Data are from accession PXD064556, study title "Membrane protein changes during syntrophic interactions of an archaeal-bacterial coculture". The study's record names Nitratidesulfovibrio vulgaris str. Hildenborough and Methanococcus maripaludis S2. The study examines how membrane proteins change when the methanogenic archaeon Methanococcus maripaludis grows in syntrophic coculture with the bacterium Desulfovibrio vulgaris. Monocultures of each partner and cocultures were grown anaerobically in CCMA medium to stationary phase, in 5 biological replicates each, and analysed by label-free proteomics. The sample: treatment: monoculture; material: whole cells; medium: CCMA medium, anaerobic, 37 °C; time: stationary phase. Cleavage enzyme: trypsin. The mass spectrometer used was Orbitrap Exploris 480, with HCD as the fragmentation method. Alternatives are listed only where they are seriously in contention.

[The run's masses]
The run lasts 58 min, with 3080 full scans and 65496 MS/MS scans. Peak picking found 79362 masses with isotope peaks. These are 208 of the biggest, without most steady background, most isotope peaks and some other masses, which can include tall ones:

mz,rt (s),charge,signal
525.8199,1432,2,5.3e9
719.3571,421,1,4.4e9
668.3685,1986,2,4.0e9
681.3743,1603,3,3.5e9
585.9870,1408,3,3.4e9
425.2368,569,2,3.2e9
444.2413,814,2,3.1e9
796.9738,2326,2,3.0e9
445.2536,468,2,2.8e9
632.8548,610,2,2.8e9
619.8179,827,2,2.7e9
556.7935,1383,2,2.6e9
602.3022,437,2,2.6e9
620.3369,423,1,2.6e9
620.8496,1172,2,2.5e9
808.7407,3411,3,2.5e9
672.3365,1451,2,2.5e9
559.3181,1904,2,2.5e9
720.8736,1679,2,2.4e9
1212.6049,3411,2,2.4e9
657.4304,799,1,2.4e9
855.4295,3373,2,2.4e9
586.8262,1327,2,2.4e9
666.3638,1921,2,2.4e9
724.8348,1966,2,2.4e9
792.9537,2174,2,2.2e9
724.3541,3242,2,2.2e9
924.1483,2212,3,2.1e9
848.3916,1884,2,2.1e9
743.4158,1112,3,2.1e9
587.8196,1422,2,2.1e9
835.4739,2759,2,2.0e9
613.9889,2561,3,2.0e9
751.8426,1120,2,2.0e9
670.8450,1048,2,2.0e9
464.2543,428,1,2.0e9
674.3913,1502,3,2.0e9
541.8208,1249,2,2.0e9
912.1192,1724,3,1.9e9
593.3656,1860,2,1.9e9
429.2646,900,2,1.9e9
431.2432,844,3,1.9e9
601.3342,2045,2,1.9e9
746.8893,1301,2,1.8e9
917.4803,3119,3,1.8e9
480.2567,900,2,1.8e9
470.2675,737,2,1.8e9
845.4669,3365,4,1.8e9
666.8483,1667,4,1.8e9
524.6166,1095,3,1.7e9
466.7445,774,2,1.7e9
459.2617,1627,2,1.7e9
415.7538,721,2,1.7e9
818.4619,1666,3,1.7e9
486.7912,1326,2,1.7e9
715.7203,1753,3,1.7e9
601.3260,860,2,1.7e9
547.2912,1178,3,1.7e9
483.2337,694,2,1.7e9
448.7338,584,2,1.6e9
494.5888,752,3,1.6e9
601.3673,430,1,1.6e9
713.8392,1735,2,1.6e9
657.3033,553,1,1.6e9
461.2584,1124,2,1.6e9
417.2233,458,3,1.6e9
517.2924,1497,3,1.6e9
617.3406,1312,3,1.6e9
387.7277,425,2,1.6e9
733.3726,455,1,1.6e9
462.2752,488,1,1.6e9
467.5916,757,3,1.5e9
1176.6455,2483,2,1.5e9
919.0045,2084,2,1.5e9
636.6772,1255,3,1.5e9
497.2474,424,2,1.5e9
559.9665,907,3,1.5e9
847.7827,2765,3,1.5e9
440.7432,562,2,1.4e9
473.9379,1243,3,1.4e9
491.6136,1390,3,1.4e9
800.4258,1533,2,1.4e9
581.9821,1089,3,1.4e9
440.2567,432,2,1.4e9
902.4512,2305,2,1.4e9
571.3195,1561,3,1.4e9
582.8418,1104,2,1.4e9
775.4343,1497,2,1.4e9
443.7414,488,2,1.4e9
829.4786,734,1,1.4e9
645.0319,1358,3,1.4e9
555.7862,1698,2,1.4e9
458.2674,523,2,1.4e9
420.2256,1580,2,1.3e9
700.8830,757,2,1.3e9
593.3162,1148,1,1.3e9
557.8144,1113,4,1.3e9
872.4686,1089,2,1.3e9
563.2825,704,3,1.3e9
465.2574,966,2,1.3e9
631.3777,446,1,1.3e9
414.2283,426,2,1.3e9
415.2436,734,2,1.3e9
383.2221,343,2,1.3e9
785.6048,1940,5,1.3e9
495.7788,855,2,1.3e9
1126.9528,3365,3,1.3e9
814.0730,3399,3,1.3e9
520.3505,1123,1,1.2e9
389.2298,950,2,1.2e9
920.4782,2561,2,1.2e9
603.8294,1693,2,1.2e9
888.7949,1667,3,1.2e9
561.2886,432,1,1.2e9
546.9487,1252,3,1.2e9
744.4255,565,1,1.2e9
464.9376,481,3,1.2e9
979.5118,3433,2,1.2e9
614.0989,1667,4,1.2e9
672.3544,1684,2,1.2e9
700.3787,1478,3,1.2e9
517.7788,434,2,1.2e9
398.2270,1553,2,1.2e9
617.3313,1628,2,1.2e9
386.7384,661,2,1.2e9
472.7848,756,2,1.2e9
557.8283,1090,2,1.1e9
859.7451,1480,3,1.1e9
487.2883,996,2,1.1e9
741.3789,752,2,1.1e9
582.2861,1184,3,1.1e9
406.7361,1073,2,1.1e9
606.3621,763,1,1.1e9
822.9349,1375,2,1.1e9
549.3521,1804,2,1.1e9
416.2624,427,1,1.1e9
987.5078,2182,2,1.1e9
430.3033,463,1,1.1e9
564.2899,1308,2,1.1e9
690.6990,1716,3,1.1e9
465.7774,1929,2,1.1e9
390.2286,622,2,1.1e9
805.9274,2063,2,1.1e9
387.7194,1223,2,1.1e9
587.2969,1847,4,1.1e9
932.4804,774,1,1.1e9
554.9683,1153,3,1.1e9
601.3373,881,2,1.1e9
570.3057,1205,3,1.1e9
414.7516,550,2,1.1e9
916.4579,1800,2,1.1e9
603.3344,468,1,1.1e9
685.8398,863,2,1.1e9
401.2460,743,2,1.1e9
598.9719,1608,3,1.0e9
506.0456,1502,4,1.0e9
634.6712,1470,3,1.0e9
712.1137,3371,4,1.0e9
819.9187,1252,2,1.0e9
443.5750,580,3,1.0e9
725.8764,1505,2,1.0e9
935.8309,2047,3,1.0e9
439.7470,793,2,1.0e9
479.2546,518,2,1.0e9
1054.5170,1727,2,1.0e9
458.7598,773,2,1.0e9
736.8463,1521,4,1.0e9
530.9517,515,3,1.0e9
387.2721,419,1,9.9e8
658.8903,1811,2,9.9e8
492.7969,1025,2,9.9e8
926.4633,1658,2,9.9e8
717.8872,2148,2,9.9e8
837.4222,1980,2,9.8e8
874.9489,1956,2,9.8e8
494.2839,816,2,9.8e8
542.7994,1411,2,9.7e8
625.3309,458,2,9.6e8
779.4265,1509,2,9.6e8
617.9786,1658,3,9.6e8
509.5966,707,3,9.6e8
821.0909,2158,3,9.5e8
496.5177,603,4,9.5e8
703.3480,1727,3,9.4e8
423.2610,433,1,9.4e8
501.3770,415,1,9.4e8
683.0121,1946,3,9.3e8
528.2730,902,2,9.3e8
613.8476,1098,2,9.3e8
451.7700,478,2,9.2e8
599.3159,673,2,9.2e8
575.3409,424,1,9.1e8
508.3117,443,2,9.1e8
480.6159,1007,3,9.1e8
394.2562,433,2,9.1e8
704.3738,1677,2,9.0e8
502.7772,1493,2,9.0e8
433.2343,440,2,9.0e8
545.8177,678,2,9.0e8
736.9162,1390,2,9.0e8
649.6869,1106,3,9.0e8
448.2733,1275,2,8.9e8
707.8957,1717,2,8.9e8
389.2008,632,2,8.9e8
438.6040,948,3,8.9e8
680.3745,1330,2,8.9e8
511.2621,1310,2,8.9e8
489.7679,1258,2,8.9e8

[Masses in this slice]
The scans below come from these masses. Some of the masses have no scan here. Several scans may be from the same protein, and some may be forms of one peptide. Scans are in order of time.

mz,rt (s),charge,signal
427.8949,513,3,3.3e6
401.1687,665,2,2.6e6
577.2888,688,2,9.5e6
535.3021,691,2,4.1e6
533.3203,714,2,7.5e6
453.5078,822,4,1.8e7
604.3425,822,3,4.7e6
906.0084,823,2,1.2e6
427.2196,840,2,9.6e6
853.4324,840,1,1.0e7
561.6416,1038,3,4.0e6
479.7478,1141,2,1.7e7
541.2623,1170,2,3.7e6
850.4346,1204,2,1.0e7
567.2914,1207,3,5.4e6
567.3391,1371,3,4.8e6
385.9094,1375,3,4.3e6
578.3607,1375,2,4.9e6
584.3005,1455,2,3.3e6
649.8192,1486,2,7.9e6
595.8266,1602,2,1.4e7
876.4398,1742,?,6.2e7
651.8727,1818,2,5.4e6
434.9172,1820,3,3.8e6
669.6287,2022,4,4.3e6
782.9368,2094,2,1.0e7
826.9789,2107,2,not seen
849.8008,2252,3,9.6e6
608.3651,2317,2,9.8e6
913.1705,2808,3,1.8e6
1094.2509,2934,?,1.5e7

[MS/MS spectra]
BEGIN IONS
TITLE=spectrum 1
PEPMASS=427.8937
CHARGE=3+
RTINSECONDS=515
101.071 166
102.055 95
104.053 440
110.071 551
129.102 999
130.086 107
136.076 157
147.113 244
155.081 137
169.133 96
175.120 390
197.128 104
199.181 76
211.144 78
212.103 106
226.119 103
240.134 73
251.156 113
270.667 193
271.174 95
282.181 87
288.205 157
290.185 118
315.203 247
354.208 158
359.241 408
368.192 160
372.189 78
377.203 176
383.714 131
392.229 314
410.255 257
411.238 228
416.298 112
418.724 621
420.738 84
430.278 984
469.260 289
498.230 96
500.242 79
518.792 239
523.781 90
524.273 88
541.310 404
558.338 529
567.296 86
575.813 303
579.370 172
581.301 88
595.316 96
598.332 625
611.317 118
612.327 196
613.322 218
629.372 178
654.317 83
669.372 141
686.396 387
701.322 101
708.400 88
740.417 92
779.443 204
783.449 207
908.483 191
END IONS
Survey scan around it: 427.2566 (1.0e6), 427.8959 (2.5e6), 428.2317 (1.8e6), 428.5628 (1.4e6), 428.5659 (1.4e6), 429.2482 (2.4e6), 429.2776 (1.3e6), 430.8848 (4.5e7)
Sequence: MNKEAEYIRK
Certainty: 99%
Protein: 2-oxosuberate synthase, last step (aksF, Q6LYV7)
Assigned peaks: 147.113 (y1) | 416.298 (y3) | 290.185 (y4++) | 708.400 (y5) | 779.443 (y6) | 908.483 (y7) | 518.792 (y8++) | 575.813 (y9++) | 129.102 (y1-H2O) | 130.086 (y1-NH3) | 567.296 (y9-NH3++) | 102.055 (imm(E)) | 104.053 (imm(M)) | 136.076 (imm(Y))

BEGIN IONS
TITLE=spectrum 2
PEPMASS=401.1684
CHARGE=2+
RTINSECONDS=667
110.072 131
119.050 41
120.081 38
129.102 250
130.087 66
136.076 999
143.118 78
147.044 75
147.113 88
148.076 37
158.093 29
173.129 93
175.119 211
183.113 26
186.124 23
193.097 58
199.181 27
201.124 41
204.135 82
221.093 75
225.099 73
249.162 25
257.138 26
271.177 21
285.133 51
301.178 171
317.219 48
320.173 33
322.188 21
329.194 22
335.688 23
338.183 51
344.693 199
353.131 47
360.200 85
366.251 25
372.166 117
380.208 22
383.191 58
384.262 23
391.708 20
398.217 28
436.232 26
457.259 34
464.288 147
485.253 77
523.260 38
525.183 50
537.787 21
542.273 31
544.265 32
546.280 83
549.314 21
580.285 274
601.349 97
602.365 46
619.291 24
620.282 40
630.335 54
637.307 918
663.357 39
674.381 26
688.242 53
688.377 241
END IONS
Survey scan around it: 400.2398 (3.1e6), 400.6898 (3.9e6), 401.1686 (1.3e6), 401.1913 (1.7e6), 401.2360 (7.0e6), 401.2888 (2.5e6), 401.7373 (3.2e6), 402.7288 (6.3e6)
Sequence: unknown
Seems to contain ions of: ISHFIGK (2+, m/z 401.24): 147.113 (y1) | 201.124 (b2) | 204.135 (y2) | 317.219 (y3) | 338.183 (b3) | 464.288 (y4) | 485.253 (b4) | 601.349 (y5) | 688.377 (y6)

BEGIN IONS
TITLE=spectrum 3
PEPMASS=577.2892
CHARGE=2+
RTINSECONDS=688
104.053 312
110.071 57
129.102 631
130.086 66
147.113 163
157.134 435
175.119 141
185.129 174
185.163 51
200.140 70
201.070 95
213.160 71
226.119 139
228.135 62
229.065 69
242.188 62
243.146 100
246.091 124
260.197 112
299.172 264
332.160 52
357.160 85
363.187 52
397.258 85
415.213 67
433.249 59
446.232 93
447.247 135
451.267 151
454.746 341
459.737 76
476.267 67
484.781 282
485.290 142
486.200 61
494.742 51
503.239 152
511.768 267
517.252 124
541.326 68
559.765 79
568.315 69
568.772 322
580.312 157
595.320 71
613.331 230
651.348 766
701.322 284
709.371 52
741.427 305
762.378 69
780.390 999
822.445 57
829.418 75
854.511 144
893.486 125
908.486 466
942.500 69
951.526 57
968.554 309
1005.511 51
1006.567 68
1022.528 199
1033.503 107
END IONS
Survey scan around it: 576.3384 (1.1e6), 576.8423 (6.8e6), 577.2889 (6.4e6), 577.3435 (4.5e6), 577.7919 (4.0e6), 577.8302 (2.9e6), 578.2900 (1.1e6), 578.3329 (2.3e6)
Relative to scan 1, the neutral mass is about 128.10 Da lighter. Shifted by that mass, divided by the ion's charge: scan 1's y5 to 580.312 (y4 here), y6 to 651.348 (y5 here), y7 to 780.390 (y6 here), y8++ to 454.746 (y7++ here), y9++ to 511.768 (y8++ here).
Sequence: MNKEAEYIR
Certainty: 99%
Protein: 2-oxosuberate synthase, last step (aksF, Q6LYV7)
Assigned peaks: 175.119 (y1) | 451.267 (y3) | 580.312 (y4) | 651.348 (y5) | 780.390 (y6) | 908.486 (y7) | 454.746 (y7++) | 1022.528 (y8) | 511.768 (y8++) | 246.091 (b2) | 762.378 (y6-H2O) | 446.232 (y7-NH3++) | 1005.511 (y8-NH3) | 229.065 (b2-NH3) | 357.160 (b3-NH3) | 486.200 (b4-NH3) | 568.772 (prec-NH3++) | 243.146 (int NK) | 104.053 (imm(M))
Another precursor seems to contribute: AINLKSEHLK (2+, m/z 576.84): 147.113 (y1) | 185.129 (b2) | 260.197 (y2) | 299.172 (b3) | 397.258 (y3) | 613.331 (y5) | 741.427 (y6) | 854.511 (y7) | 893.486 (b8) | 968.554 (y8) | 1006.567 (b9)

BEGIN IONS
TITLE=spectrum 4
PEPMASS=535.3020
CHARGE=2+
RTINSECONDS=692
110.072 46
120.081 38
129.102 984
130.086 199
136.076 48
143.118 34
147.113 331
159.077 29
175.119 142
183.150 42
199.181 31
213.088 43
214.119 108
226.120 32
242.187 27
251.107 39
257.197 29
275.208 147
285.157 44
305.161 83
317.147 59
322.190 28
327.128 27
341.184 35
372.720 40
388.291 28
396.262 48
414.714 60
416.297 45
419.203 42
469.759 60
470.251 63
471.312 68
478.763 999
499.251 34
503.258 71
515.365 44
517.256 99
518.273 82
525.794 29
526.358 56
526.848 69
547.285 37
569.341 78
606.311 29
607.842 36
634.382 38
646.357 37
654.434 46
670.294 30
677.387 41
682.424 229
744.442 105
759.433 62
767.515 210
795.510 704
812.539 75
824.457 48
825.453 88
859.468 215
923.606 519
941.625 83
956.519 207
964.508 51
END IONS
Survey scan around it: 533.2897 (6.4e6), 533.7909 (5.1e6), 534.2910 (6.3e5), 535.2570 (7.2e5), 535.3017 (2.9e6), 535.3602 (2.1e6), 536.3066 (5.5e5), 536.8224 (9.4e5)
Sequence: IPDNDVIRK
Certainty: 90%
Protein: L-threonylcarbamoyladenylate synthase (MMP0186, Q6M0T2)
Assigned peaks: 147.113 (y1) | 416.297 (y3) | 515.365 (y4) | 744.442 (y6) | 372.720 (y6++) | 859.468 (y7) | 956.519 (y8) | 478.763 (y8++) | 129.102 (y1-H2O) | 130.086 (y1-NH3) | 469.759 (y8-H2O++) | 470.251 (y8-NH3++) | 183.150 (a2) | 327.128 (int PDN)

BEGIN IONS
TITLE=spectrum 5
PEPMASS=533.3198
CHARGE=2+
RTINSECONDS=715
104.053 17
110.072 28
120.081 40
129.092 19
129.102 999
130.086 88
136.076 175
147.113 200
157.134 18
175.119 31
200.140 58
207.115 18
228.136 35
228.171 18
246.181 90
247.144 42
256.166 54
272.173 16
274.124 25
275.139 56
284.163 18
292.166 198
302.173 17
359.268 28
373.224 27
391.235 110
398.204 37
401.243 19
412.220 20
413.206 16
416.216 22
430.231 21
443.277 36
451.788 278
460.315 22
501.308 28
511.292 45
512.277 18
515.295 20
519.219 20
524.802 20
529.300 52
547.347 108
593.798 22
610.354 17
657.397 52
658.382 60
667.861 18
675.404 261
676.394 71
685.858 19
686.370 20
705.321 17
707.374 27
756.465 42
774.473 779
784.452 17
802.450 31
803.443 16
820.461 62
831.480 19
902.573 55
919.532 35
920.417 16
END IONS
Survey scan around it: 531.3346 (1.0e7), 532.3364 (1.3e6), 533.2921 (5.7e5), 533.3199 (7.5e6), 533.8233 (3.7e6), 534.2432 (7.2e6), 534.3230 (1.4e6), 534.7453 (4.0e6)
Sequence: YKVQSTIVK
Certainty: 99%
Protein: L-threonylcarbamoyladenylate synthase (MMP0186, Q6M0T2)
Assigned peaks: 147.113 (y1) | 246.181 (y2) | 359.268 (y3) | 460.315 (y4) | 547.347 (y5) | 675.404 (y6) | 774.473 (y7) | 902.573 (y8) | 451.788 (y8++) | 292.166 (b2) | 391.235 (b3) | 707.374 (b6) | 820.461 (b7) | 919.532 (b8) | 129.102 (y1-H2O) | 130.086 (y1-NH3) | 228.171 (y2-H2O) | 657.397 (y6-H2O) | 658.382 (y6-NH3) | 756.465 (y7-H2O) | 443.277 (y8-NH3++) | 275.139 (b2-NH3) | 373.224 (b3-H2O) | 802.450 (b7-H2O) | 524.802 (prec-NH3++) | 200.140 (int VQ-CO) | 228.136 (int VQ) | 284.163 (int STI-H2O) | 302.173 (int STI) | 401.243 (int STIV) | 416.216 (int VQST) | 430.231 (int QSTI) | 136.076 (imm(Y))

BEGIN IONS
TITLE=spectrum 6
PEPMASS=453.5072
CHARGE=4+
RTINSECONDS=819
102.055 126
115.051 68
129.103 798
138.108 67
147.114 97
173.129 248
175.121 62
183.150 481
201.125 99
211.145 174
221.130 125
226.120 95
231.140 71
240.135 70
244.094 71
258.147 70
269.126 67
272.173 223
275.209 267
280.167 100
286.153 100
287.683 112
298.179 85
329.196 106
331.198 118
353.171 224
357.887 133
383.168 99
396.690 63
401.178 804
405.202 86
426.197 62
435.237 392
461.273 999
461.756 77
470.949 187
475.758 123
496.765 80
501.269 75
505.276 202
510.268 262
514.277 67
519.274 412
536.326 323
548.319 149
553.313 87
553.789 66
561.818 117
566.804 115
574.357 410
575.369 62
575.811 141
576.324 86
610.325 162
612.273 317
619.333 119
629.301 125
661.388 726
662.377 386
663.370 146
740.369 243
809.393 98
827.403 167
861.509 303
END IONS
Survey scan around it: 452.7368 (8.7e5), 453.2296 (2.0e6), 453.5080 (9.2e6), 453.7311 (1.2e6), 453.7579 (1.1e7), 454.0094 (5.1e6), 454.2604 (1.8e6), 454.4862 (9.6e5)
Sequence: ERDPNKPISISLGEKK
Certainty: 99%
Protein: L-threonylcarbamoyladenylate synthase (MMP0186, Q6M0T2)
Assigned peaks: 147.114 (y1) | 275.209 (y2) | 138.108 (y2++) | 461.273 (y4) | 231.140 (y4++) | 574.357 (y5) | 287.683 (y5++) | 661.388 (y6) | 331.198 (y6++) | 861.509 (y8) | 536.326 (y10++) | 357.887 (y10+++) | 470.949 (y13+++) | 286.153 (b2) | 401.178 (b3) | 612.273 (b5) | 740.369 (b6) | 475.758 (b8++) | 519.274 (b9++) | 575.811 (b10++) | 619.333 (b11++) | 129.103 (y1-H2O) | 269.126 (b2-NH3) | 383.168 (b3-H2O) | 510.268 (b9-H2O++) | 566.804 (b10-H2O++) | 610.325 (b11-H2O++) | 102.055 (a1) | 173.129 (int IS-CO) | 183.150 (int PI-CO) | 201.125 (int IS) | 211.145 (int PI) | 240.135 (int EK-H2O) | 258.147 (int EK) | 280.167 (int PIS-H2O) | 298.179 (int PIS)

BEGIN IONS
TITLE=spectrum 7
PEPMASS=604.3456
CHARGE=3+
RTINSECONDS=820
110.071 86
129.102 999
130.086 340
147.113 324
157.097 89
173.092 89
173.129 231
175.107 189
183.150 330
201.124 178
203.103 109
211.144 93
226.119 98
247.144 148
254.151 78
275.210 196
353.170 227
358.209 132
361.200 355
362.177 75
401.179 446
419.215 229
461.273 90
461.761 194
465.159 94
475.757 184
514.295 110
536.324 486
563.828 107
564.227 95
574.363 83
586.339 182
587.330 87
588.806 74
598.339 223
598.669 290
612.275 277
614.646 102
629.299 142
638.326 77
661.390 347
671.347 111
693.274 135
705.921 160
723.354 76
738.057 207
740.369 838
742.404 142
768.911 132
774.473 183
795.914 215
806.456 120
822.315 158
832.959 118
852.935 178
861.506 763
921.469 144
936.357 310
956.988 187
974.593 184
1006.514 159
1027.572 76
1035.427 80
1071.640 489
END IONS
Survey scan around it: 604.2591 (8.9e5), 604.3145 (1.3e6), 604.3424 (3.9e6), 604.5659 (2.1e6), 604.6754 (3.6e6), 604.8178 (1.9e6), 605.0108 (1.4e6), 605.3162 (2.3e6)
Same neutral mass as scan 6, in a different charge state and at about the same time. The peaks in common include that scan's b8++, y1, y2, y4, y5, y6, y8 and y10++.
Sequence: ERDPNKPISISLGEKK
Certainty: 90%
Protein: L-threonylcarbamoyladenylate synthase (MMP0186, Q6M0T2)
Assigned peaks: 147.113 (y1) | 275.210 (y2) | 461.273 (y4) | 574.363 (y5) | 661.390 (y6) | 774.473 (y7) | 861.506 (y8) | 974.593 (y9) | 1071.640 (y10) | 536.324 (y10++) | 705.921 (y13++) | 401.179 (b3) | 612.275 (b5) | 740.369 (b6) | 419.215 (b7++) | 475.757 (b8++) | 768.911 (b14++) | 832.959 (b15++) | 129.102 (y1-H2O) | 130.086 (y1-NH3) | 362.177 (b6-NH3++) | 598.339 (prec-H2O+++) | 598.669 (prec-NH3+++) | 173.129 (int IS-CO) | 183.150 (int PI-CO) | 201.124 (int IS) | 211.144 (int PI)

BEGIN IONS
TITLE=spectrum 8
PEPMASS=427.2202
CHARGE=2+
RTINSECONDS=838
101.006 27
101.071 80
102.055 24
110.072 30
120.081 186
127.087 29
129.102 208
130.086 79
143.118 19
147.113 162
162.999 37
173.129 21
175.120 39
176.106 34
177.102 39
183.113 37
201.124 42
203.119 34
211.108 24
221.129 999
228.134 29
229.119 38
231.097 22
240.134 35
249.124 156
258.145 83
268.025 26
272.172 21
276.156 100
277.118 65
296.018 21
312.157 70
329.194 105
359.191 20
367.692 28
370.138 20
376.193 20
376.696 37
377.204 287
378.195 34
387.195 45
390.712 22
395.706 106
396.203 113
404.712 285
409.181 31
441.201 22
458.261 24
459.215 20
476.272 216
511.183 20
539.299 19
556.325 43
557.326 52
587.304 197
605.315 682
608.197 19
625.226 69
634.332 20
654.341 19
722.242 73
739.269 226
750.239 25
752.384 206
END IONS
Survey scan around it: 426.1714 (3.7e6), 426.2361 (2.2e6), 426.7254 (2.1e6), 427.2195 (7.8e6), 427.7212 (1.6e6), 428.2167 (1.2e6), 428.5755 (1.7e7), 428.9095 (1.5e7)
Sequence: TFEVTEK
Certainty: 99%
Protein: 2-oxosuberate synthase, last step (aksF, Q6LYV7)
Assigned peaks: 147.113 (y1) | 276.156 (y2) | 377.204 (y3) | 476.272 (y4) | 605.315 (y5) | 752.384 (y6) | 376.696 (y6++) | 249.124 (b2) | 129.102 (y1-H2O) | 130.086 (y1-NH3) | 258.145 (y2-H2O) | 359.191 (y3-H2O) | 458.261 (y4-H2O) | 587.304 (y5-H2O) | 367.692 (y6-H2O++) | 221.129 (a2) | 173.129 (int VT-CO) | 183.113 (int VT-H2O) | 201.124 (int VT) | 211.108 (int EV-H2O) | 229.119 (int EV) | 231.097 (int TE) | 277.118 (int FE) | 102.055 (imm(E)) | 120.081 (imm(F))

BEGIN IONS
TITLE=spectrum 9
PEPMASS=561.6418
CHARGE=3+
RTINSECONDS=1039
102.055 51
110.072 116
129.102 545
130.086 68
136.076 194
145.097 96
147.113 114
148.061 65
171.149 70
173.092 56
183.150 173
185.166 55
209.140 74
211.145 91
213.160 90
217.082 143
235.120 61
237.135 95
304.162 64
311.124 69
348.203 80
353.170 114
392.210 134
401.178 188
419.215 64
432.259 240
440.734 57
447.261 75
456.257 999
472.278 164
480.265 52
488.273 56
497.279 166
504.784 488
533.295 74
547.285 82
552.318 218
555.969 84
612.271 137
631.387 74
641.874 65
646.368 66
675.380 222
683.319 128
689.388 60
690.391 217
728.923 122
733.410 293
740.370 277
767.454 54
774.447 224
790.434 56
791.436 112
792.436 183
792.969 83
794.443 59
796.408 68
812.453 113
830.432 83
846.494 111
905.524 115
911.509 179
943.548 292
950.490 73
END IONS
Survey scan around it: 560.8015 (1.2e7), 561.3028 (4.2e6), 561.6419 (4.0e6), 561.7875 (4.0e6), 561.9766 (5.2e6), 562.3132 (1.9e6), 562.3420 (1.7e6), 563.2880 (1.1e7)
Compared with scan 6, the neutral mass is about 128.10 Da lighter. Shared peaks include scan 6's b3, b5, b6 and y1. Moved by the same mass, divided by the ion's charge: that scan's y6 to 533.295 (y5 here), y8 to 733.410 (y7 here), y10++ to 472.278 (y9++ here).
Sequence: ERDPNKPISISLGEK
Certainty: 99%
Protein: L-threonylcarbamoyladenylate synthase (MMP0186, Q6M0T2)
Assigned peaks: 147.113 (y1) | 533.295 (y5) | 733.410 (y7) | 846.494 (y8) | 943.548 (y9) | 472.278 (y9++) | 641.874 (y12++) | 401.178 (b3) | 612.271 (b5) | 740.370 (b6) | 419.215 (b7++) | 129.102 (y1-H2O) | 130.086 (y1-NH3) | 102.055 (a1) | 555.969 (prec-NH3+++)

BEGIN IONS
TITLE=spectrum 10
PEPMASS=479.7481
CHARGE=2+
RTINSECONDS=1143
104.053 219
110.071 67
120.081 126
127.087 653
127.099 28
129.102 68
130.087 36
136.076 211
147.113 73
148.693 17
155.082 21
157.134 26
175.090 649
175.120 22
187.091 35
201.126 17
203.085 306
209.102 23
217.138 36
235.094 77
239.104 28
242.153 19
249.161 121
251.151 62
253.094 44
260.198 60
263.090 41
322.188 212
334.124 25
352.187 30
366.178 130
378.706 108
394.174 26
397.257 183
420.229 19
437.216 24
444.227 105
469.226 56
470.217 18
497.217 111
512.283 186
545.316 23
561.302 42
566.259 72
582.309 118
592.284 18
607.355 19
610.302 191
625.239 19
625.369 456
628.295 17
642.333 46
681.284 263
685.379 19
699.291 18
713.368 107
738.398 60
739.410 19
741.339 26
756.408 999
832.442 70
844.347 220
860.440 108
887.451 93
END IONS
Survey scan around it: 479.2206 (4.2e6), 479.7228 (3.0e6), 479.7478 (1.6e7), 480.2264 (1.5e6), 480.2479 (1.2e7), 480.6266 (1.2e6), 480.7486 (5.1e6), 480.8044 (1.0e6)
Sequence: AMMLDHLK
Certainty: 99%
Protein: 2-oxosuberate synthase, last step (aksF, Q6LYV7)
Assigned peaks: 147.113 (y1) | 260.198 (y2) | 397.257 (y3) | 512.283 (y4) | 625.369 (y5) | 756.408 (y6) | 378.706 (y6++) | 887.451 (y7) | 444.227 (y7++) | 203.085 (b2) | 334.124 (b3) | 699.291 (b6) | 129.102 (y1-H2O) | 130.087 (y1-NH3) | 607.355 (y5-H2O) | 738.398 (y6-H2O) | 681.284 (b6-H2O) | 175.090 (a2) | 235.094 (int MM-CO) | 251.151 (int HL) | 253.094 (int DH) | 263.090 (int MM) | 366.178 (int LDH) | 497.217 (int MLDH) | 104.053 (imm(M)) | 110.071 (imm(H))

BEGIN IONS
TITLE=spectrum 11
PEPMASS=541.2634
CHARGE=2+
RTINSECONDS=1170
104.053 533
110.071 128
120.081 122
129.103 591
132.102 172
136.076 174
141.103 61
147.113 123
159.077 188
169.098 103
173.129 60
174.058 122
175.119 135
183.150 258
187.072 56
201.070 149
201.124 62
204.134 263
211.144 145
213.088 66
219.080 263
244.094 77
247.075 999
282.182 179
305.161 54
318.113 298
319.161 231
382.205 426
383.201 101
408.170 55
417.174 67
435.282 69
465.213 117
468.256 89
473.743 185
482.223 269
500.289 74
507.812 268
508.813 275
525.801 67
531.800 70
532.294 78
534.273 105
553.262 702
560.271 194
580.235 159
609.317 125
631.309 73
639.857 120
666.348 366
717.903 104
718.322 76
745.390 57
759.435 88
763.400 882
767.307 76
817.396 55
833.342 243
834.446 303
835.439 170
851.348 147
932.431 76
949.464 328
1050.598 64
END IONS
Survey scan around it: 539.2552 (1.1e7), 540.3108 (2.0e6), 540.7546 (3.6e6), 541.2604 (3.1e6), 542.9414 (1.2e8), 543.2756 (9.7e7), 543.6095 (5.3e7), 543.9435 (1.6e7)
Sequence: MDAPIAYDGK with an M+1 precursor
Certainty: 90%
Protein: tRNA(Phe) 7-((3-amino-3-carboxypropyl)-4-demethylwyosine(37)-N(4))-methyltransferase (taw3, Q6M0G1)
Assigned peaks: 147.113 (y1) | 204.134 (y2) | 319.161 (y3) | 482.223 (y4) | 553.262 (y5) | 666.348 (y6) | 763.400 (y7) | 382.205 (y7++) | 949.464 (y9) | 247.075 (b2) | 318.113 (b3) | 129.103 (y1-H2O) | 745.390 (y7-H2O) | 932.431 (y9-NH3) | 219.080 (a2) | 141.103 (int AP-CO) | 159.077 (int DA-CO) | 169.098 (int AP) | 183.150 (int PI-CO) | 187.072 (int DA) | 211.144 (int PI) | 282.182 (int API) | 560.271 (int PIAYD) | 104.053 (imm(M)) | 136.076 (imm(Y))

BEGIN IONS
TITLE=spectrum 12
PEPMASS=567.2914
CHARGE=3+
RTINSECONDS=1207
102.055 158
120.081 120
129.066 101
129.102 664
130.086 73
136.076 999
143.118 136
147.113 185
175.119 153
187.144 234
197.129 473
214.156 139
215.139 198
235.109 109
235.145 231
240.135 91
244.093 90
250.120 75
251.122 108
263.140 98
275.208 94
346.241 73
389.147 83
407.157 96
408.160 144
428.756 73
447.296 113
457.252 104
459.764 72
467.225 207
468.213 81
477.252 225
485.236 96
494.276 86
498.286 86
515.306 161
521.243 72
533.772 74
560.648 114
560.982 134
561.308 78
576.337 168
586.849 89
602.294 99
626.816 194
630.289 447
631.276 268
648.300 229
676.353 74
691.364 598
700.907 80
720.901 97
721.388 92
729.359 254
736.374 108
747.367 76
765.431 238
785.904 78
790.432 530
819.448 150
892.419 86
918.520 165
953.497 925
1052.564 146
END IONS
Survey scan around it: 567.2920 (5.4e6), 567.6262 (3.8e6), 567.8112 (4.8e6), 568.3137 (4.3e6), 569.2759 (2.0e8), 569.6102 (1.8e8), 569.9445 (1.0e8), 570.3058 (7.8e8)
Sequence: QIENYVYVDETAKK
Certainty: 99%
Protein: L-threonylcarbamoyladenylate synthase (MMP0186, Q6M0T2)
Assigned peaks: 147.113 (y1) | 275.208 (y2) | 447.296 (y4) | 576.337 (y5) | 691.364 (y6) | 790.432 (y7) | 953.497 (y8) | 477.252 (y8++) | 1052.564 (y9) | 485.236 (b4) | 648.300 (b5) | 747.367 (b6) | 129.102 (y1-H2O) | 130.086 (y1-NH3) | 467.225 (b4-H2O) | 468.213 (b4-NH3) | 630.289 (b5-H2O) | 631.276 (b5-NH3) | 729.359 (b6-H2O) | 892.419 (b7-H2O) | 214.156 (a2) | 235.145 (int YV-CO) | 244.093 (int EN) | 263.140 (int YV) | 389.147 (int ENY-H2O) | 407.157 (int ENY) | 102.055 (imm(E)) | 136.076 (imm(Y))

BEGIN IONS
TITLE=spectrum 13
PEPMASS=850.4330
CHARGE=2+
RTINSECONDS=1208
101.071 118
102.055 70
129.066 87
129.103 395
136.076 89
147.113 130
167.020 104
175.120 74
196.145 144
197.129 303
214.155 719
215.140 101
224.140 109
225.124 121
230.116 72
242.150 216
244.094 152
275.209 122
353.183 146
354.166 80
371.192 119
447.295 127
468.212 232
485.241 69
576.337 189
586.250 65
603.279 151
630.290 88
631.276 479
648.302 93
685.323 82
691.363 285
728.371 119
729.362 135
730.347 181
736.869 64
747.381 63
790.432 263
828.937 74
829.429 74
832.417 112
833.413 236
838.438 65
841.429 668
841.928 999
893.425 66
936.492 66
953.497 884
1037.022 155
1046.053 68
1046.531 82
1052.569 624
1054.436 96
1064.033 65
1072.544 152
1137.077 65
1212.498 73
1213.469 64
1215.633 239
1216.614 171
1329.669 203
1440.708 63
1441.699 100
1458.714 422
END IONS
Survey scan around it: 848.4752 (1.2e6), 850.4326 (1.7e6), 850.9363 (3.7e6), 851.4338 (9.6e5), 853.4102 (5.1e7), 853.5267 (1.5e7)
The same neutral mass as scan 12, at another charge and at about the same time. Shared peaks include scan 12's y1, y2, y4, y5, y6, y7, y8 and y9.
Sequence: QIENYVYVDETAKK
Certainty: 99%
Protein: L-threonylcarbamoyladenylate synthase (MMP0186, Q6M0T2)
Assigned peaks: 147.113 (y1) | 275.209 (y2) | 447.295 (y4) | 576.337 (y5) | 691.363 (y6) | 790.432 (y7) | 953.497 (y8) | 1052.569 (y9) | 1215.633 (y10) | 1329.669 (y11) | 1458.714 (y12) | 242.150 (b2) | 371.192 (b3) | 485.241 (b4) | 648.302 (b5) | 747.381 (b6) | 129.103 (y1-H2O) | 1440.708 (y12-H2O) | 1441.699 (y12-NH3) | 224.140 (b2-H2O) | 225.124 (b2-NH3) | 353.183 (b3-H2O) | 354.166 (b3-NH3) | 468.212 (b4-NH3) | 630.290 (b5-H2O) | 631.276 (b5-NH3) | 729.362 (b6-H2O) | 730.347 (b6-NH3) | 101.071 (a1) | 214.155 (a2) | 841.429 (prec-H2O++) | 841.928 (prec-NH3++) | 244.094 (int EN) | 102.055 (imm(E)) | 136.076 (imm(Y))

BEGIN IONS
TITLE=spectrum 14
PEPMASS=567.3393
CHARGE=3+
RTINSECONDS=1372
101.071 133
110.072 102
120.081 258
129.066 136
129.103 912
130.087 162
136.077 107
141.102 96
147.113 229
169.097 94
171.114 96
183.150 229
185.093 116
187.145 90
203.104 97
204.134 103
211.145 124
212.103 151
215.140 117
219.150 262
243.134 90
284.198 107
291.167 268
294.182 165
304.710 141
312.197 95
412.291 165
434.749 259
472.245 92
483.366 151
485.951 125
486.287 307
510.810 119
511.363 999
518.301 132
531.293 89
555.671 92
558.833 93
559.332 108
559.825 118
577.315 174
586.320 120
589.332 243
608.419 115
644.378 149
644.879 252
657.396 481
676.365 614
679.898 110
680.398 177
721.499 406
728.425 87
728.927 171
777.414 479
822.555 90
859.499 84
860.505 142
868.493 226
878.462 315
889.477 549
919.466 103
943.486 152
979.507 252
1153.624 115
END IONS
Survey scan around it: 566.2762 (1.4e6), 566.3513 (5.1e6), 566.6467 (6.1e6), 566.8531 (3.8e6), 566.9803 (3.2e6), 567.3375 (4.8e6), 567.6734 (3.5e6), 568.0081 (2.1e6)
Sequence: KIAVVPLTTTSANISGK
Certainty: 99%
Protein: L-threonylcarbamoyladenylate synthase (MMP0186, Q6M0T2)
Assigned peaks: 147.113 (y1) | 204.134 (y2) | 291.167 (y3) | 518.301 (y5) | 589.332 (y6) | 676.365 (y7) | 777.414 (y8) | 878.462 (y9) | 979.507 (y10) | 412.291 (b4) | 511.363 (b5) | 608.419 (b6) | 304.710 (b6++) | 721.499 (b7) | 822.555 (b8) | 129.103 (y1-H2O) | 130.087 (y1-NH3) | 586.320 (y12-H2O++) | 483.366 (a5) | 284.198 (int IAV)

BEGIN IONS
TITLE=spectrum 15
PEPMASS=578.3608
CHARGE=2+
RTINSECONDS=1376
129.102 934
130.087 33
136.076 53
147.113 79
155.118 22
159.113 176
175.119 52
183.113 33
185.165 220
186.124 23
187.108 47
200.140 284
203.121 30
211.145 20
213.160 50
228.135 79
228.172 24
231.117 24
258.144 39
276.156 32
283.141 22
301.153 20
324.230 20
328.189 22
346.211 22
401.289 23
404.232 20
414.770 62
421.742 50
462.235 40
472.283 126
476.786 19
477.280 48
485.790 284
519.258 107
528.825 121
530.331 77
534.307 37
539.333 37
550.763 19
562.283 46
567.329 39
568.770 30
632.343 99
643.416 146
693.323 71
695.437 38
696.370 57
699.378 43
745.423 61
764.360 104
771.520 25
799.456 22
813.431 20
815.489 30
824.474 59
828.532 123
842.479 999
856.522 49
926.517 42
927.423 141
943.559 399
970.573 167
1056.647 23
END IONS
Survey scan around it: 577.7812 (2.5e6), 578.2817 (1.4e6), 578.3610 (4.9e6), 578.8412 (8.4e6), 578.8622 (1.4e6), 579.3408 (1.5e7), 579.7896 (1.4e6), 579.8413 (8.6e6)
Sequence: VIDGKIELIR
Certainty: 99%
Protein: L-threonylcarbamoyladenylate synthase (MMP0186, Q6M0T2)
Assigned peaks: 175.119 (y1) | 401.289 (y3) | 530.331 (y4) | 643.416 (y5) | 828.532 (y7) | 414.770 (y7++) | 943.559 (y8) | 472.283 (y8++) | 1056.647 (y9) | 528.825 (y9++) | 213.160 (b2) | 328.189 (b3) | 185.165 (a2) | 301.153 (int DGK)
Another precursor seems to contribute: SVKPLIGWEK (2+, m/z 578.84): 147.113 (y1) | 187.108 (b2) | 276.156 (y2) | 462.235 (y3) | 519.258 (y4) | 632.343 (y5) | 745.423 (y6) | 842.479 (y7) | 970.573 (y8)

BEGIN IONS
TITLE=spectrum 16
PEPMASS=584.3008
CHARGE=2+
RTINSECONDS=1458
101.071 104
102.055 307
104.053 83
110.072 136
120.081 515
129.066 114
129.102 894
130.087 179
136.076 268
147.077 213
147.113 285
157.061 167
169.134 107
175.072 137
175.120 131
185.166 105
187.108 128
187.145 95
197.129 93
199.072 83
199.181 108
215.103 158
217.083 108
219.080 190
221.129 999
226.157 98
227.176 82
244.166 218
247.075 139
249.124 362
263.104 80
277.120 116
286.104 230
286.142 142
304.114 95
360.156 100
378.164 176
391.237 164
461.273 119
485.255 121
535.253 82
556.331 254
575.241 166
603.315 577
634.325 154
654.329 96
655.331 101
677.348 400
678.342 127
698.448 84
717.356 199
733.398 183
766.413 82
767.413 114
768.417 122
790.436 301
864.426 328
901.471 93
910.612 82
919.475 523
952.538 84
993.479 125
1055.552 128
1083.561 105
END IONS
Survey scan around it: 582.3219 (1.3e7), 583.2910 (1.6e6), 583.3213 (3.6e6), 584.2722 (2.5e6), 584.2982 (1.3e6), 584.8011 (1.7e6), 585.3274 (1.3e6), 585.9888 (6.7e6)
Sequence: TFEISESNLK
Certainty: 99%
Protein: L-threonylcarbamoyladenylate synthase (MMP0186, Q6M0T2)
Assigned peaks: 147.113 (y1) | 461.273 (y4) | 677.348 (y6) | 790.436 (y7) | 919.475 (y8) | 249.124 (b2) | 378.164 (b3) | 129.102 (y1-H2O) | 130.087 (y1-NH3) | 901.471 (y8-H2O) | 360.156 (b3-H2O) | 221.129 (a2) | 102.055 (imm(E)) | 120.081 (imm(F))
Another precursor seems to contribute: SSEFNPDFPK (2+, m/z 584.27): 175.072 (b2) | 244.166 (y2) | 304.114 (b3) | 391.237 (y3) | 603.315 (y5) | 717.356 (y6) | 864.426 (y7)

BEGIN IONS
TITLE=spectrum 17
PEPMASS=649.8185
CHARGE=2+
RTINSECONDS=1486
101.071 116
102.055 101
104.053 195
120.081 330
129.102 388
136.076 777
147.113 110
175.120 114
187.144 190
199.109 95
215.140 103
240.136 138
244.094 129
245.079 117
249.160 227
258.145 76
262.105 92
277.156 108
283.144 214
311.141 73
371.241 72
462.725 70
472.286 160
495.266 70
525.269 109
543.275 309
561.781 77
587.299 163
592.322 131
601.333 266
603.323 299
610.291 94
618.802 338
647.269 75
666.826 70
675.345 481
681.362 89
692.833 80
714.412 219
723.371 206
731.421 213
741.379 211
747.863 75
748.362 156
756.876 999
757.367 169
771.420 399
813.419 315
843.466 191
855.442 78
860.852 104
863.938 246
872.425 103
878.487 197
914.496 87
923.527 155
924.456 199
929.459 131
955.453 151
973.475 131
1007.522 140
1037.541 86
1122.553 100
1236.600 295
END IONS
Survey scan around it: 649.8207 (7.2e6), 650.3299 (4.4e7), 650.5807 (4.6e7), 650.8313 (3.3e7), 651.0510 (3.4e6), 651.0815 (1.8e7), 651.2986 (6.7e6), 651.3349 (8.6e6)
Sequence: FYEKLNELQD
Certainty: 90%
Protein: tRNA(Phe) 7-((3-amino-3-carboxypropyl)-4-demethylwyosine(37)-N(4))-methyltransferase (taw3, Q6M0G1)
Assigned peaks: 262.105 (y2) | 311.141 (b2) | 681.362 (b5) | 924.456 (b7) | 462.725 (b7++) | 1037.541 (b8) | 244.094 (y2-H2O) | 245.079 (y2-NH3) | 283.144 (a2) | 101.071 (imm(Q)) | 102.055 (imm(E)) | 120.081 (imm(F)) | 136.076 (imm(Y))
Another precursor seems to contribute: KEPSTPTMTIYLNDEFKGNREK (4+, m/z 650.33): 147.113 (y1) | 258.145 (b2) | 603.323 (y5) | 731.421 (y6) | 741.379 (b7) | 872.425 (b8) | 878.487 (y7) | 973.475 (b9) | 1122.553 (y9) | 1236.600 (y10)

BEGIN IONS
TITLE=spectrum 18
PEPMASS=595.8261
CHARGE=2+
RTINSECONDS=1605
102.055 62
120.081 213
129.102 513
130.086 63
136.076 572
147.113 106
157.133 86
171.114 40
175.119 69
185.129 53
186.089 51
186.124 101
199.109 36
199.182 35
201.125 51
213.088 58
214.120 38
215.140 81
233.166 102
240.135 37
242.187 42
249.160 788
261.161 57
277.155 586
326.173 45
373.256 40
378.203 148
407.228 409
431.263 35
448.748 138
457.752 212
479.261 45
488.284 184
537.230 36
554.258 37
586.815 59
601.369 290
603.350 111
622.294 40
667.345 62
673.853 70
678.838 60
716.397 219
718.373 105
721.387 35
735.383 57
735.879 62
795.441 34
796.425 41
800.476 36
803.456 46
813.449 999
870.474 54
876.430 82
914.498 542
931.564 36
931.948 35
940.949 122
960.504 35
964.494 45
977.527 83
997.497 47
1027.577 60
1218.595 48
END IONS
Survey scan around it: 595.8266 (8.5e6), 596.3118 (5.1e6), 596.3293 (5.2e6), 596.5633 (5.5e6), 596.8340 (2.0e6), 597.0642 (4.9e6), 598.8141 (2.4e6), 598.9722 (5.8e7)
Sequence: YLTPDLGGNLK
Certainty: 99%
Protein: 2-oxosuberate synthase, last step (aksF, Q6LYV7)
Assigned peaks: 147.113 (y1) | 431.263 (y4) | 488.284 (y5) | 601.369 (y6) | 716.397 (y7) | 813.449 (y8) | 407.228 (y8++) | 914.498 (y9) | 457.752 (y9++) | 1027.577 (y10) | 277.155 (b2) | 378.203 (b3) | 129.102 (y1-H2O) | 130.086 (y1-NH3) | 795.441 (y8-H2O) | 796.425 (y8-NH3) | 448.748 (y9-H2O++) | 249.160 (a2) | 586.815 (prec-H2O++) | 171.114 (int LG) | 199.109 (int TP) | 213.088 (int PD) | 215.140 (int LT) | 326.173 (int PDL) | 554.258 (int PDLGGN) | 136.076 (imm(Y))
Another precursor seems to contribute: KLFIEEFEKEENKDTEVVR (4+, m/z 596.31): 175.119 (y1) | 242.187 (b2) | 373.256 (y3) | 603.350 (y5) | 718.373 (y6) | 1218.595 (y10)

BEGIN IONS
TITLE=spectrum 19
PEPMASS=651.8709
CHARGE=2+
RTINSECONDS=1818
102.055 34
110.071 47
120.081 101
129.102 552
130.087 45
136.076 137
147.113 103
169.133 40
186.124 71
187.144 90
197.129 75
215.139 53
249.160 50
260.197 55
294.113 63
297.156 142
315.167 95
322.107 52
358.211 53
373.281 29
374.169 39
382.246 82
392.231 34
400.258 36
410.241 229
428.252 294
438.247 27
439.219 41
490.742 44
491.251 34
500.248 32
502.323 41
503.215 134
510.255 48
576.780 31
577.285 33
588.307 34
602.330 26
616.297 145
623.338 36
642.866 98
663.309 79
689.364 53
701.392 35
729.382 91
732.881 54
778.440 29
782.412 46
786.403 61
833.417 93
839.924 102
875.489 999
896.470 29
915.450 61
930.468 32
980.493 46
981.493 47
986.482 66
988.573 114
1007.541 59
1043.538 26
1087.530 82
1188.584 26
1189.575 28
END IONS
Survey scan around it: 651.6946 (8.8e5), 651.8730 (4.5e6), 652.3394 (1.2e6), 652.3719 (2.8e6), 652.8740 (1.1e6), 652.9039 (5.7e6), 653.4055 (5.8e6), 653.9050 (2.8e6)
Sequence: EGKIPFEEILK
Certainty: 99%
Protein: L-threonylcarbamoyladenylate synthase (MMP0186, Q6M0T2)
Assigned peaks: 147.113 (y1) | 260.197 (y2) | 373.281 (y3) | 502.323 (y4) | 778.440 (y6) | 875.489 (y7) | 438.247 (y7++) | 988.573 (y8) | 315.167 (b3) | 428.252 (b4) | 930.468 (b8) | 1043.538 (b9) | 129.102 (y1-H2O) | 130.087 (y1-NH3) | 297.156 (b3-H2O) | 410.241 (b4-H2O) | 102.055 (a1) | 400.258 (a4) | 642.866 (prec-H2O++) | 186.124 (int GK) | 358.211 (int IPF) | 374.169 (int PFE) | 503.215 (int PFEE) | 616.297 (int PFEEI) | 729.382 (int PFEEIL) | 120.081 (imm(F))

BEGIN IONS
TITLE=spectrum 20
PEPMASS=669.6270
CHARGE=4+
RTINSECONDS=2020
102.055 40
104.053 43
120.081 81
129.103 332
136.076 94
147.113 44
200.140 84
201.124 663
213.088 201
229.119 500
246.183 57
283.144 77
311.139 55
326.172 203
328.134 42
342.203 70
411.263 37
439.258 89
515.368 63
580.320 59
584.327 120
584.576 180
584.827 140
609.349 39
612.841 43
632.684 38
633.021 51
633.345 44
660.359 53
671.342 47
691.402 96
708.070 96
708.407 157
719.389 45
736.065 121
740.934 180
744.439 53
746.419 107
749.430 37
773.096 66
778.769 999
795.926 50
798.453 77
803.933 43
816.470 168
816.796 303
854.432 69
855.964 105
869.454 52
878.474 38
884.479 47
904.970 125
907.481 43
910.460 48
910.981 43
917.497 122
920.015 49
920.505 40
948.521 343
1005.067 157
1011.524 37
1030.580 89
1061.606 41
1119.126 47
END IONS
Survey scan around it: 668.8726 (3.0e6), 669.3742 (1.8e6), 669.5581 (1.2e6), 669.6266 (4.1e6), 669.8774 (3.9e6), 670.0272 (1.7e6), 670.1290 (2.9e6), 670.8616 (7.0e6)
Against scan 4, this peptide measures about 1605.89 Da heavier. The peaks in common include scan 4's y1, y4 and y6.
Sequence: DIIPDILGKDDVGVRIPDNDVIRK
Certainty: 99%
Protein: L-threonylcarbamoyladenylate synthase (MMP0186, Q6M0T2)
Assigned peaks: 147.113 (y1) | 515.368 (y4) | 744.439 (y6) | 691.402 (y12++) | 740.934 (y13++) | 798.453 (y14++) | 855.964 (y15++) | 920.015 (y16++) | 948.521 (y17++) | 632.684 (y17+++) | 1005.067 (y18++) | 1061.606 (y19++) | 708.070 (y19+++) | 1119.126 (y20++) | 746.419 (y20+++) | 778.769 (y21+++) | 584.327 (y21++++) | 816.470 (y22+++) | 229.119 (b2) | 342.203 (b3) | 439.258 (b4) | 803.933 (b15++) | 129.103 (y1-H2O) | 200.140 (y3-NH3++) | 201.124 (a2) | 411.263 (a4) | 213.088 (int PD) | 326.172 (int IPD) | 584.576 (y21++++ 13C) | 584.827 (y21++++ 13C2) | 633.021 (y17+++ 13C) | 708.407 (y19+++ 13C)

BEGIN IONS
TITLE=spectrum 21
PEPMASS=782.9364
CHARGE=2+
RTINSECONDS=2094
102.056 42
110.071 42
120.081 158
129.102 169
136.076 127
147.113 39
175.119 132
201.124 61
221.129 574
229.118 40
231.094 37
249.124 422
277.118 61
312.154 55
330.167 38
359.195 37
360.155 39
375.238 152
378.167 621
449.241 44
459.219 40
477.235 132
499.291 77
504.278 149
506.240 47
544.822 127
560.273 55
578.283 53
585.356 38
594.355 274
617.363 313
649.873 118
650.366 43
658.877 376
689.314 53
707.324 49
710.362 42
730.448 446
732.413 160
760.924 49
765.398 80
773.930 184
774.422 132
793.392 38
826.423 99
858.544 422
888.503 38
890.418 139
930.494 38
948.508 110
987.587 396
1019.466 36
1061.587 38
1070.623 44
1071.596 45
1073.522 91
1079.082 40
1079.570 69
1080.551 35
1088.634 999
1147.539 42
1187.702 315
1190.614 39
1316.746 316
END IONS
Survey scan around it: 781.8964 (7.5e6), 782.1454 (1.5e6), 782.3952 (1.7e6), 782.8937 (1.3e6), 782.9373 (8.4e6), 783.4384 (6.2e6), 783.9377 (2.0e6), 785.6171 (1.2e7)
Against scan 8, the neutral mass is about 711.43 Da heavier. Recurring here: scan 8's b2. Shifted by that mass: scan 8's y1 to 858.544 (y7 here), y2 to 987.587 (y8 here), y3 to 1088.634 (y9 here), y4 to 1187.702 (y10 here), y5 to 1316.746 (y11 here).
Sequence: TFEVTEKIIESIR
Certainty: 99%
Protein: 2-oxosuberate synthase, last step (aksF, Q6LYV7)
Assigned peaks: 175.119 (y1) | 375.238 (y3) | 504.278 (y4) | 617.363 (y5) | 730.448 (y6) | 858.544 (y7) | 987.587 (y8) | 1088.634 (y9) | 544.822 (y9++) | 1187.702 (y10) | 594.355 (y10++) | 1316.746 (y11) | 658.877 (y11++) | 732.413 (y12++) | 249.124 (b2) | 378.167 (b3) | 477.235 (b4) | 578.283 (b5) | 707.324 (b6) | 948.508 (b8) | 1061.587 (b9) | 1070.623 (y9-H2O) | 649.873 (y11-H2O++) | 650.366 (y11-NH3++) | 360.155 (b3-H2O) | 560.273 (b5-H2O) | 689.314 (b6-H2O) | 930.494 (b8-H2O) | 221.129 (a2) | 449.241 (a4) | 773.930 (prec-H2O++) | 774.422 (prec-NH3++) | 201.124 (int VT) | 229.118 (int EV) | 277.118 (int FE) | 312.154 (int EVT-H2O) | 330.167 (int EVT) | 359.195 (int TEK) | 102.056 (imm(E)) | 120.081 (imm(F))

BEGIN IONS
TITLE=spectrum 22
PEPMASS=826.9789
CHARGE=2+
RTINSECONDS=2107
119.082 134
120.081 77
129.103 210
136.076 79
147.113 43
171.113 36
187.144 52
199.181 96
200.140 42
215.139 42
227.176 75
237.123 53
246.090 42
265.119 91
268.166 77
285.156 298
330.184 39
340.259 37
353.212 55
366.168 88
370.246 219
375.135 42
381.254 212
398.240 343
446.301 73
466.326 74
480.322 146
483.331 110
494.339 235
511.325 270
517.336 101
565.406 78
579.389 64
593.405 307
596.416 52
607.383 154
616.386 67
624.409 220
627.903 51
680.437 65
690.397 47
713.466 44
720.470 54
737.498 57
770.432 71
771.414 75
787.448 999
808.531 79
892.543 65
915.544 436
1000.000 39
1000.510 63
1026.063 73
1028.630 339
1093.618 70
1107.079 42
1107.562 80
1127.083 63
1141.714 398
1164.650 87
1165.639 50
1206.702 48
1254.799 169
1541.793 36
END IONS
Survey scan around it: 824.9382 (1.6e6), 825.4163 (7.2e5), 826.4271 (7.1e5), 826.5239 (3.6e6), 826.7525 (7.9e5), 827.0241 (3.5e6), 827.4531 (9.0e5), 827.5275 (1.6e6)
Sequence: ISFVLNSPILHVASR
Certainty: 70%
Protein: tRNA(Phe) 7-((3-amino-3-carboxypropyl)-4-demethylwyosine(37)-N(4))-methyltransferase (taw3, Q6M0G1), if the peptide is right
Assigned peaks: 892.543 (y8) | 1093.618 (y10) | 1206.702 (y11) | 770.432 (y14++) | 330.184 (b3-H2O) | 120.081 (imm(F))

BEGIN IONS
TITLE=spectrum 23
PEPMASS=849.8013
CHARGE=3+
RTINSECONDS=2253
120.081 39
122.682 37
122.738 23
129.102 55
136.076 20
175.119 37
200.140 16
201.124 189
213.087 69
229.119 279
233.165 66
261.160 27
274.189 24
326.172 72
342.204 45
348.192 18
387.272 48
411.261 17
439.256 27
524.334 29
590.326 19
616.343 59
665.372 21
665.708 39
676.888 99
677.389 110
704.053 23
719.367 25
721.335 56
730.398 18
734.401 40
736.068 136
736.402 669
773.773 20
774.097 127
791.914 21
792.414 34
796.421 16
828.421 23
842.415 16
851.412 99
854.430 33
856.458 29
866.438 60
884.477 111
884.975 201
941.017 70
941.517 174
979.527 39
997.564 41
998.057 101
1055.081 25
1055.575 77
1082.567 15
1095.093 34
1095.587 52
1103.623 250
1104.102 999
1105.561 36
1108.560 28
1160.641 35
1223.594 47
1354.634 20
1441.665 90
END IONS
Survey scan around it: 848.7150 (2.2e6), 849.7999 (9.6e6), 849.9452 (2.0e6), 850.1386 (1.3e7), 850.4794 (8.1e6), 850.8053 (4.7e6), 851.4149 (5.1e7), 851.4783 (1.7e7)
Relative to scan 20, the neutral mass is about 128.10 Da lighter. The peaks in common include that scan's b2, b3 and b4. Shifted by that mass, divided by the ion's charge: that scan's y4 to 387.272 (y3 here), y6 to 616.343 (y5 here), y13++ to 676.888 (y12++ here), y14++ to 734.401 (y13++ here), y15++ to 791.914 (y14++ here).
Sequence: DIIPDILGKDDVGVRIPDNDVIR
Certainty: 99%
Protein: L-threonylcarbamoyladenylate synthase (MMP0186, Q6M0T2)
Assigned peaks: 175.119 (y1) | 387.272 (y3) | 616.343 (y5) | 828.421 (y7) | 941.517 (y8) | 676.888 (y12++) | 734.401 (y13++) | 791.914 (y14++) | 884.477 (y16++) | 941.017 (y17++) | 997.564 (y18++) | 1055.081 (y19++) | 736.068 (y20+++) | 229.119 (b2) | 342.204 (b3) | 439.256 (b4) | 590.326 (y10-NH3++) | 1095.093 (y20-NH3++) | 201.124 (a2) | 411.261 (a4) | 326.172 (int IPD) | 677.389 (y12++ 13C) | 792.414 (y14++ 13C) | 884.975 (y16++ 13C) | 1095.587 (y20-NH3++ 13C)

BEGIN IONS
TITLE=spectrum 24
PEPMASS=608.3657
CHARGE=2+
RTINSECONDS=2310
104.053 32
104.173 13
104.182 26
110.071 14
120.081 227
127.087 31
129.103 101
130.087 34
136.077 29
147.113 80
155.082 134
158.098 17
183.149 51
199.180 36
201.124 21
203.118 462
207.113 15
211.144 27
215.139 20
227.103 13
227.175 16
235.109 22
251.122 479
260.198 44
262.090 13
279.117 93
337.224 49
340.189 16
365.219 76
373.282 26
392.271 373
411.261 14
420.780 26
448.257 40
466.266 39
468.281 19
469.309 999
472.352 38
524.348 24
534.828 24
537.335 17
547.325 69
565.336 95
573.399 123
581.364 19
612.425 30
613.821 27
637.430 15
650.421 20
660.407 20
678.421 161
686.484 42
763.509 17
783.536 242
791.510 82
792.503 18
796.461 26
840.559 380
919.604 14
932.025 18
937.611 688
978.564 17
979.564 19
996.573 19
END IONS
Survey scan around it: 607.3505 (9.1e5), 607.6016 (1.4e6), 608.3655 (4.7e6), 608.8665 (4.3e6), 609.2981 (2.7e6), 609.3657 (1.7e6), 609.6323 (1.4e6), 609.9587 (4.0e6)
Sequence: FMPGPITVILK
Certainty: 99%
Protein: L-threonylcarbamoyladenylate synthase (MMP0186, Q6M0T2)
Assigned peaks: 147.113 (y1) | 260.198 (y2) | 373.282 (y3) | 472.352 (y4) | 573.399 (y5) | 686.484 (y6) | 783.536 (y7) | 392.271 (y7++) | 840.559 (y8) | 420.780 (y8++) | 937.611 (y9) | 469.309 (y9++) | 534.828 (y10++) | 279.117 (b2) | 129.103 (y1-H2O) | 130.087 (y1-NH3) | 919.604 (y9-H2O) | 251.122 (a2) | 127.087 (int PG-CO) | 155.082 (int PG) | 183.149 (int PI-CO) | 199.180 (int IL-CO) | 201.124 (int TV) | 211.144 (int PI) | 215.139 (int IT) | 227.175 (int IL) | 365.219 (int PGPI) | 411.261 (int PITV) | 466.266 (int PGPIT) | 524.348 (int PITVI) | 565.336 (int PGPITV) | 637.430 (int PITVIL) | 104.053 (imm(M)) | 120.081 (imm(F))

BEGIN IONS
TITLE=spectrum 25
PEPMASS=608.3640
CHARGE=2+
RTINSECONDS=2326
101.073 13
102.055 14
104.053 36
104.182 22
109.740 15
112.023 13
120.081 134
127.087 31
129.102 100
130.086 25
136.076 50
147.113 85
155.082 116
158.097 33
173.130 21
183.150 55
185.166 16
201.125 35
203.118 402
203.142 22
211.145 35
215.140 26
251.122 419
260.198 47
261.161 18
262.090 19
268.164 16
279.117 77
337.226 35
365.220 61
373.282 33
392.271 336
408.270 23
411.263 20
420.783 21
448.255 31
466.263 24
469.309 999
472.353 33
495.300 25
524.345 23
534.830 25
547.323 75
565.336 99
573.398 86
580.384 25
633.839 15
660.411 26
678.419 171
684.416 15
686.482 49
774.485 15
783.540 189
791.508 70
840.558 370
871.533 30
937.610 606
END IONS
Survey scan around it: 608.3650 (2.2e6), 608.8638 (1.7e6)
Same precursor as scan 24 and at about the same time. Recurring here: that scan's y6, y7, y7++, y8, y8++, y9, y9++ and y10++.
Sequence: FMPGPITVILK
Certainty: 99%
Protein: L-threonylcarbamoyladenylate synthase (MMP0186, Q6M0T2)
Assigned peaks: 147.113 (y1) | 260.198 (y2) | 373.282 (y3) | 472.353 (y4) | 573.398 (y5) | 686.482 (y6) | 783.540 (y7) | 392.271 (y7++) | 840.558 (y8) | 420.783 (y8++) | 937.610 (y9) | 469.309 (y9++) | 534.830 (y10++) | 279.117 (b2) | 129.102 (y1-H2O) | 130.086 (y1-NH3) | 251.122 (a2) | 127.087 (int PG-CO) | 155.082 (int PG) | 173.130 (int TV-CO) | 183.150 (int PI-CO) | 201.125 (int TV) | 211.145 (int PI) | 215.140 (int IT) | 268.164 (int GPI) | 365.220 (int PGPI) | 411.263 (int PITV) | 524.345 (int PITVI) | 565.336 (int PGPITV) | 104.053 (imm(M)) | 120.081 (imm(F))

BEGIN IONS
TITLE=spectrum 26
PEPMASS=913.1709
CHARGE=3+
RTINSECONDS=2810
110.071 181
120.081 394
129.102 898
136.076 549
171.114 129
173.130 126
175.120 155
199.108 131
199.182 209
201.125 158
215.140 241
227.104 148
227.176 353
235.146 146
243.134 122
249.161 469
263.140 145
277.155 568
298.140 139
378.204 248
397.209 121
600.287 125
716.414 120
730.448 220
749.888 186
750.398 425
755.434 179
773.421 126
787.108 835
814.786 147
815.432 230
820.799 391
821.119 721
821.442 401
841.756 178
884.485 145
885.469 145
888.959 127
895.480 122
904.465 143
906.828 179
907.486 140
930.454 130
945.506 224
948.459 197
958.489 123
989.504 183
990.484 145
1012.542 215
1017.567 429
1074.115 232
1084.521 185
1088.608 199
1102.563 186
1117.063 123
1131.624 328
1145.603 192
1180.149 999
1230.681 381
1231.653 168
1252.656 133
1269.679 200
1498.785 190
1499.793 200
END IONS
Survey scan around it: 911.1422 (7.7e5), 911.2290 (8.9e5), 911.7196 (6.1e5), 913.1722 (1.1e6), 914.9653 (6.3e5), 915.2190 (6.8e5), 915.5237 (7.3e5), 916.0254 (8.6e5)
Sequence: YLTPDLGGNLKTFEVTEKIIESIR with an M+1 precursor
Certainty: 90%
Protein: 2-oxosuberate synthase, last step (aksF, Q6LYV7)
Assigned peaks: 175.120 (y1) | 730.448 (y6) | 1017.567 (y18++) | 1074.115 (y19++) | 1131.624 (y20++) | 1180.149 (y21++) | 787.108 (y21+++) | 1230.681 (y22++) | 277.155 (b2) | 378.204 (b3) | 249.161 (a2) | 906.828 (prec-H2O+++) | 120.081 (imm(F)) | 136.076 (imm(Y))

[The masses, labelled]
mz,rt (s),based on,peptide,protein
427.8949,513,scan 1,MNKEAEYIRK,aksF
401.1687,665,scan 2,unknown,-
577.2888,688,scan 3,MNKEAEYIR,aksF
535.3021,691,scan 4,IPDNDVIRK,L-threonylcarbamoyladenylate synthase (Q6M0T2)
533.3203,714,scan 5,YKVQSTIVK,L-threonylcarbamoyladenylate synthase (Q6M0T2)
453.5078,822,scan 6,ERDPNKPISISLGEKK,L-threonylcarbamoyladenylate synthase (Q6M0T2)
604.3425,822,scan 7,ERDPNKPISISLGEKK,L-threonylcarbamoyladenylate synthase (Q6M0T2)
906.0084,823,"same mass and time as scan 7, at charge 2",ERDPNKPISISLGEKK,L-threonylcarbamoyladenylate synthase (Q6M0T2)
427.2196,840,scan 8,TFEVTEK,aksF
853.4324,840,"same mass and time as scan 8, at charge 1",TFEVTEK,aksF
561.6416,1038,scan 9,ERDPNKPISISLGEK,L-threonylcarbamoyladenylate synthase (Q6M0T2)
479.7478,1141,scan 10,AMMLDHLK,aksF
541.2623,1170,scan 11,MDAPIAYDGK with an M+1 precursor,taw3
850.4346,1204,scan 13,QIENYVYVDETAKK,L-threonylcarbamoyladenylate synthase (Q6M0T2)
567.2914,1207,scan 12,QIENYVYVDETAKK,L-threonylcarbamoyladenylate synthase (Q6M0T2)
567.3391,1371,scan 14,KIAVVPLTTTSANISGK,L-threonylcarbamoyladenylate synthase (Q6M0T2)
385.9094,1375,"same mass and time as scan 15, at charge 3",VIDGKIELIR,L-threonylcarbamoyladenylate synthase (Q6M0T2)
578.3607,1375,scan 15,VIDGKIELIR,L-threonylcarbamoyladenylate synthase (Q6M0T2)
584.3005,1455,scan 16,TFEISESNLK,L-threonylcarbamoyladenylate synthase (Q6M0T2)
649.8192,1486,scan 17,FYEKLNELQD,taw3
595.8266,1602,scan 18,YLTPDLGGNLK,aksF
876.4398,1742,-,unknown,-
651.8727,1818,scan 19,EGKIPFEEILK,L-threonylcarbamoyladenylate synthase (Q6M0T2)
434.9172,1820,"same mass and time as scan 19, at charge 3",EGKIPFEEILK,L-threonylcarbamoyladenylate synthase (Q6M0T2)
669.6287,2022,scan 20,DIIPDILGKDDVGVRIPDNDVIRK,L-threonylcarbamoyladenylate synthase (Q6M0T2)
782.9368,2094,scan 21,TFEVTEKIIESIR,aksF
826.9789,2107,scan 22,ISFVLNSPILHVASR (uncertain),"taw3, if the peptide is right"
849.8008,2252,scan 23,DIIPDILGKDDVGVRIPDNDVIR,L-threonylcarbamoyladenylate synthase (Q6M0T2)
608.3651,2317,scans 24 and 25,FMPGPITVILK,L-threonylcarbamoyladenylate synthase (Q6M0T2)
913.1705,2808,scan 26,YLTPDLGGNLKTFEVTEKIIESIR with an M+1 precursor,aksF
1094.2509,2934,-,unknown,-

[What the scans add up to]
- Scans 1, 3, 8, 10, 18, 21 and 26: 7 peptides of 2-oxosuberate synthase, last step (aksF, Q6LYV7). These scans cover residues 284-301 and 311-334 of its 339 residues.
- Scans 4, 5, 6, 7, 9, 12, 13, 14, 15, 16, 19, 20, 23, 24 and 25: 12 peptides of L-threonylcarbamoyladenylate synthase (MMP0186, Q6M0T2). These scans cover residues 3-12, 59-88, 93-103, 106-145 and 173-202 of its 206 residues.
- Scans 11 and 17: 2 peptides of tRNA(Phe) 7-((3-amino-3-carboxypropyl)-4-demethylwyosine(37)-N(4))-methyltransferase (taw3, Q6M0G1). These scans cover residues 147-156 and 185-194 of its 194 residues. Scan 22 may belong here too.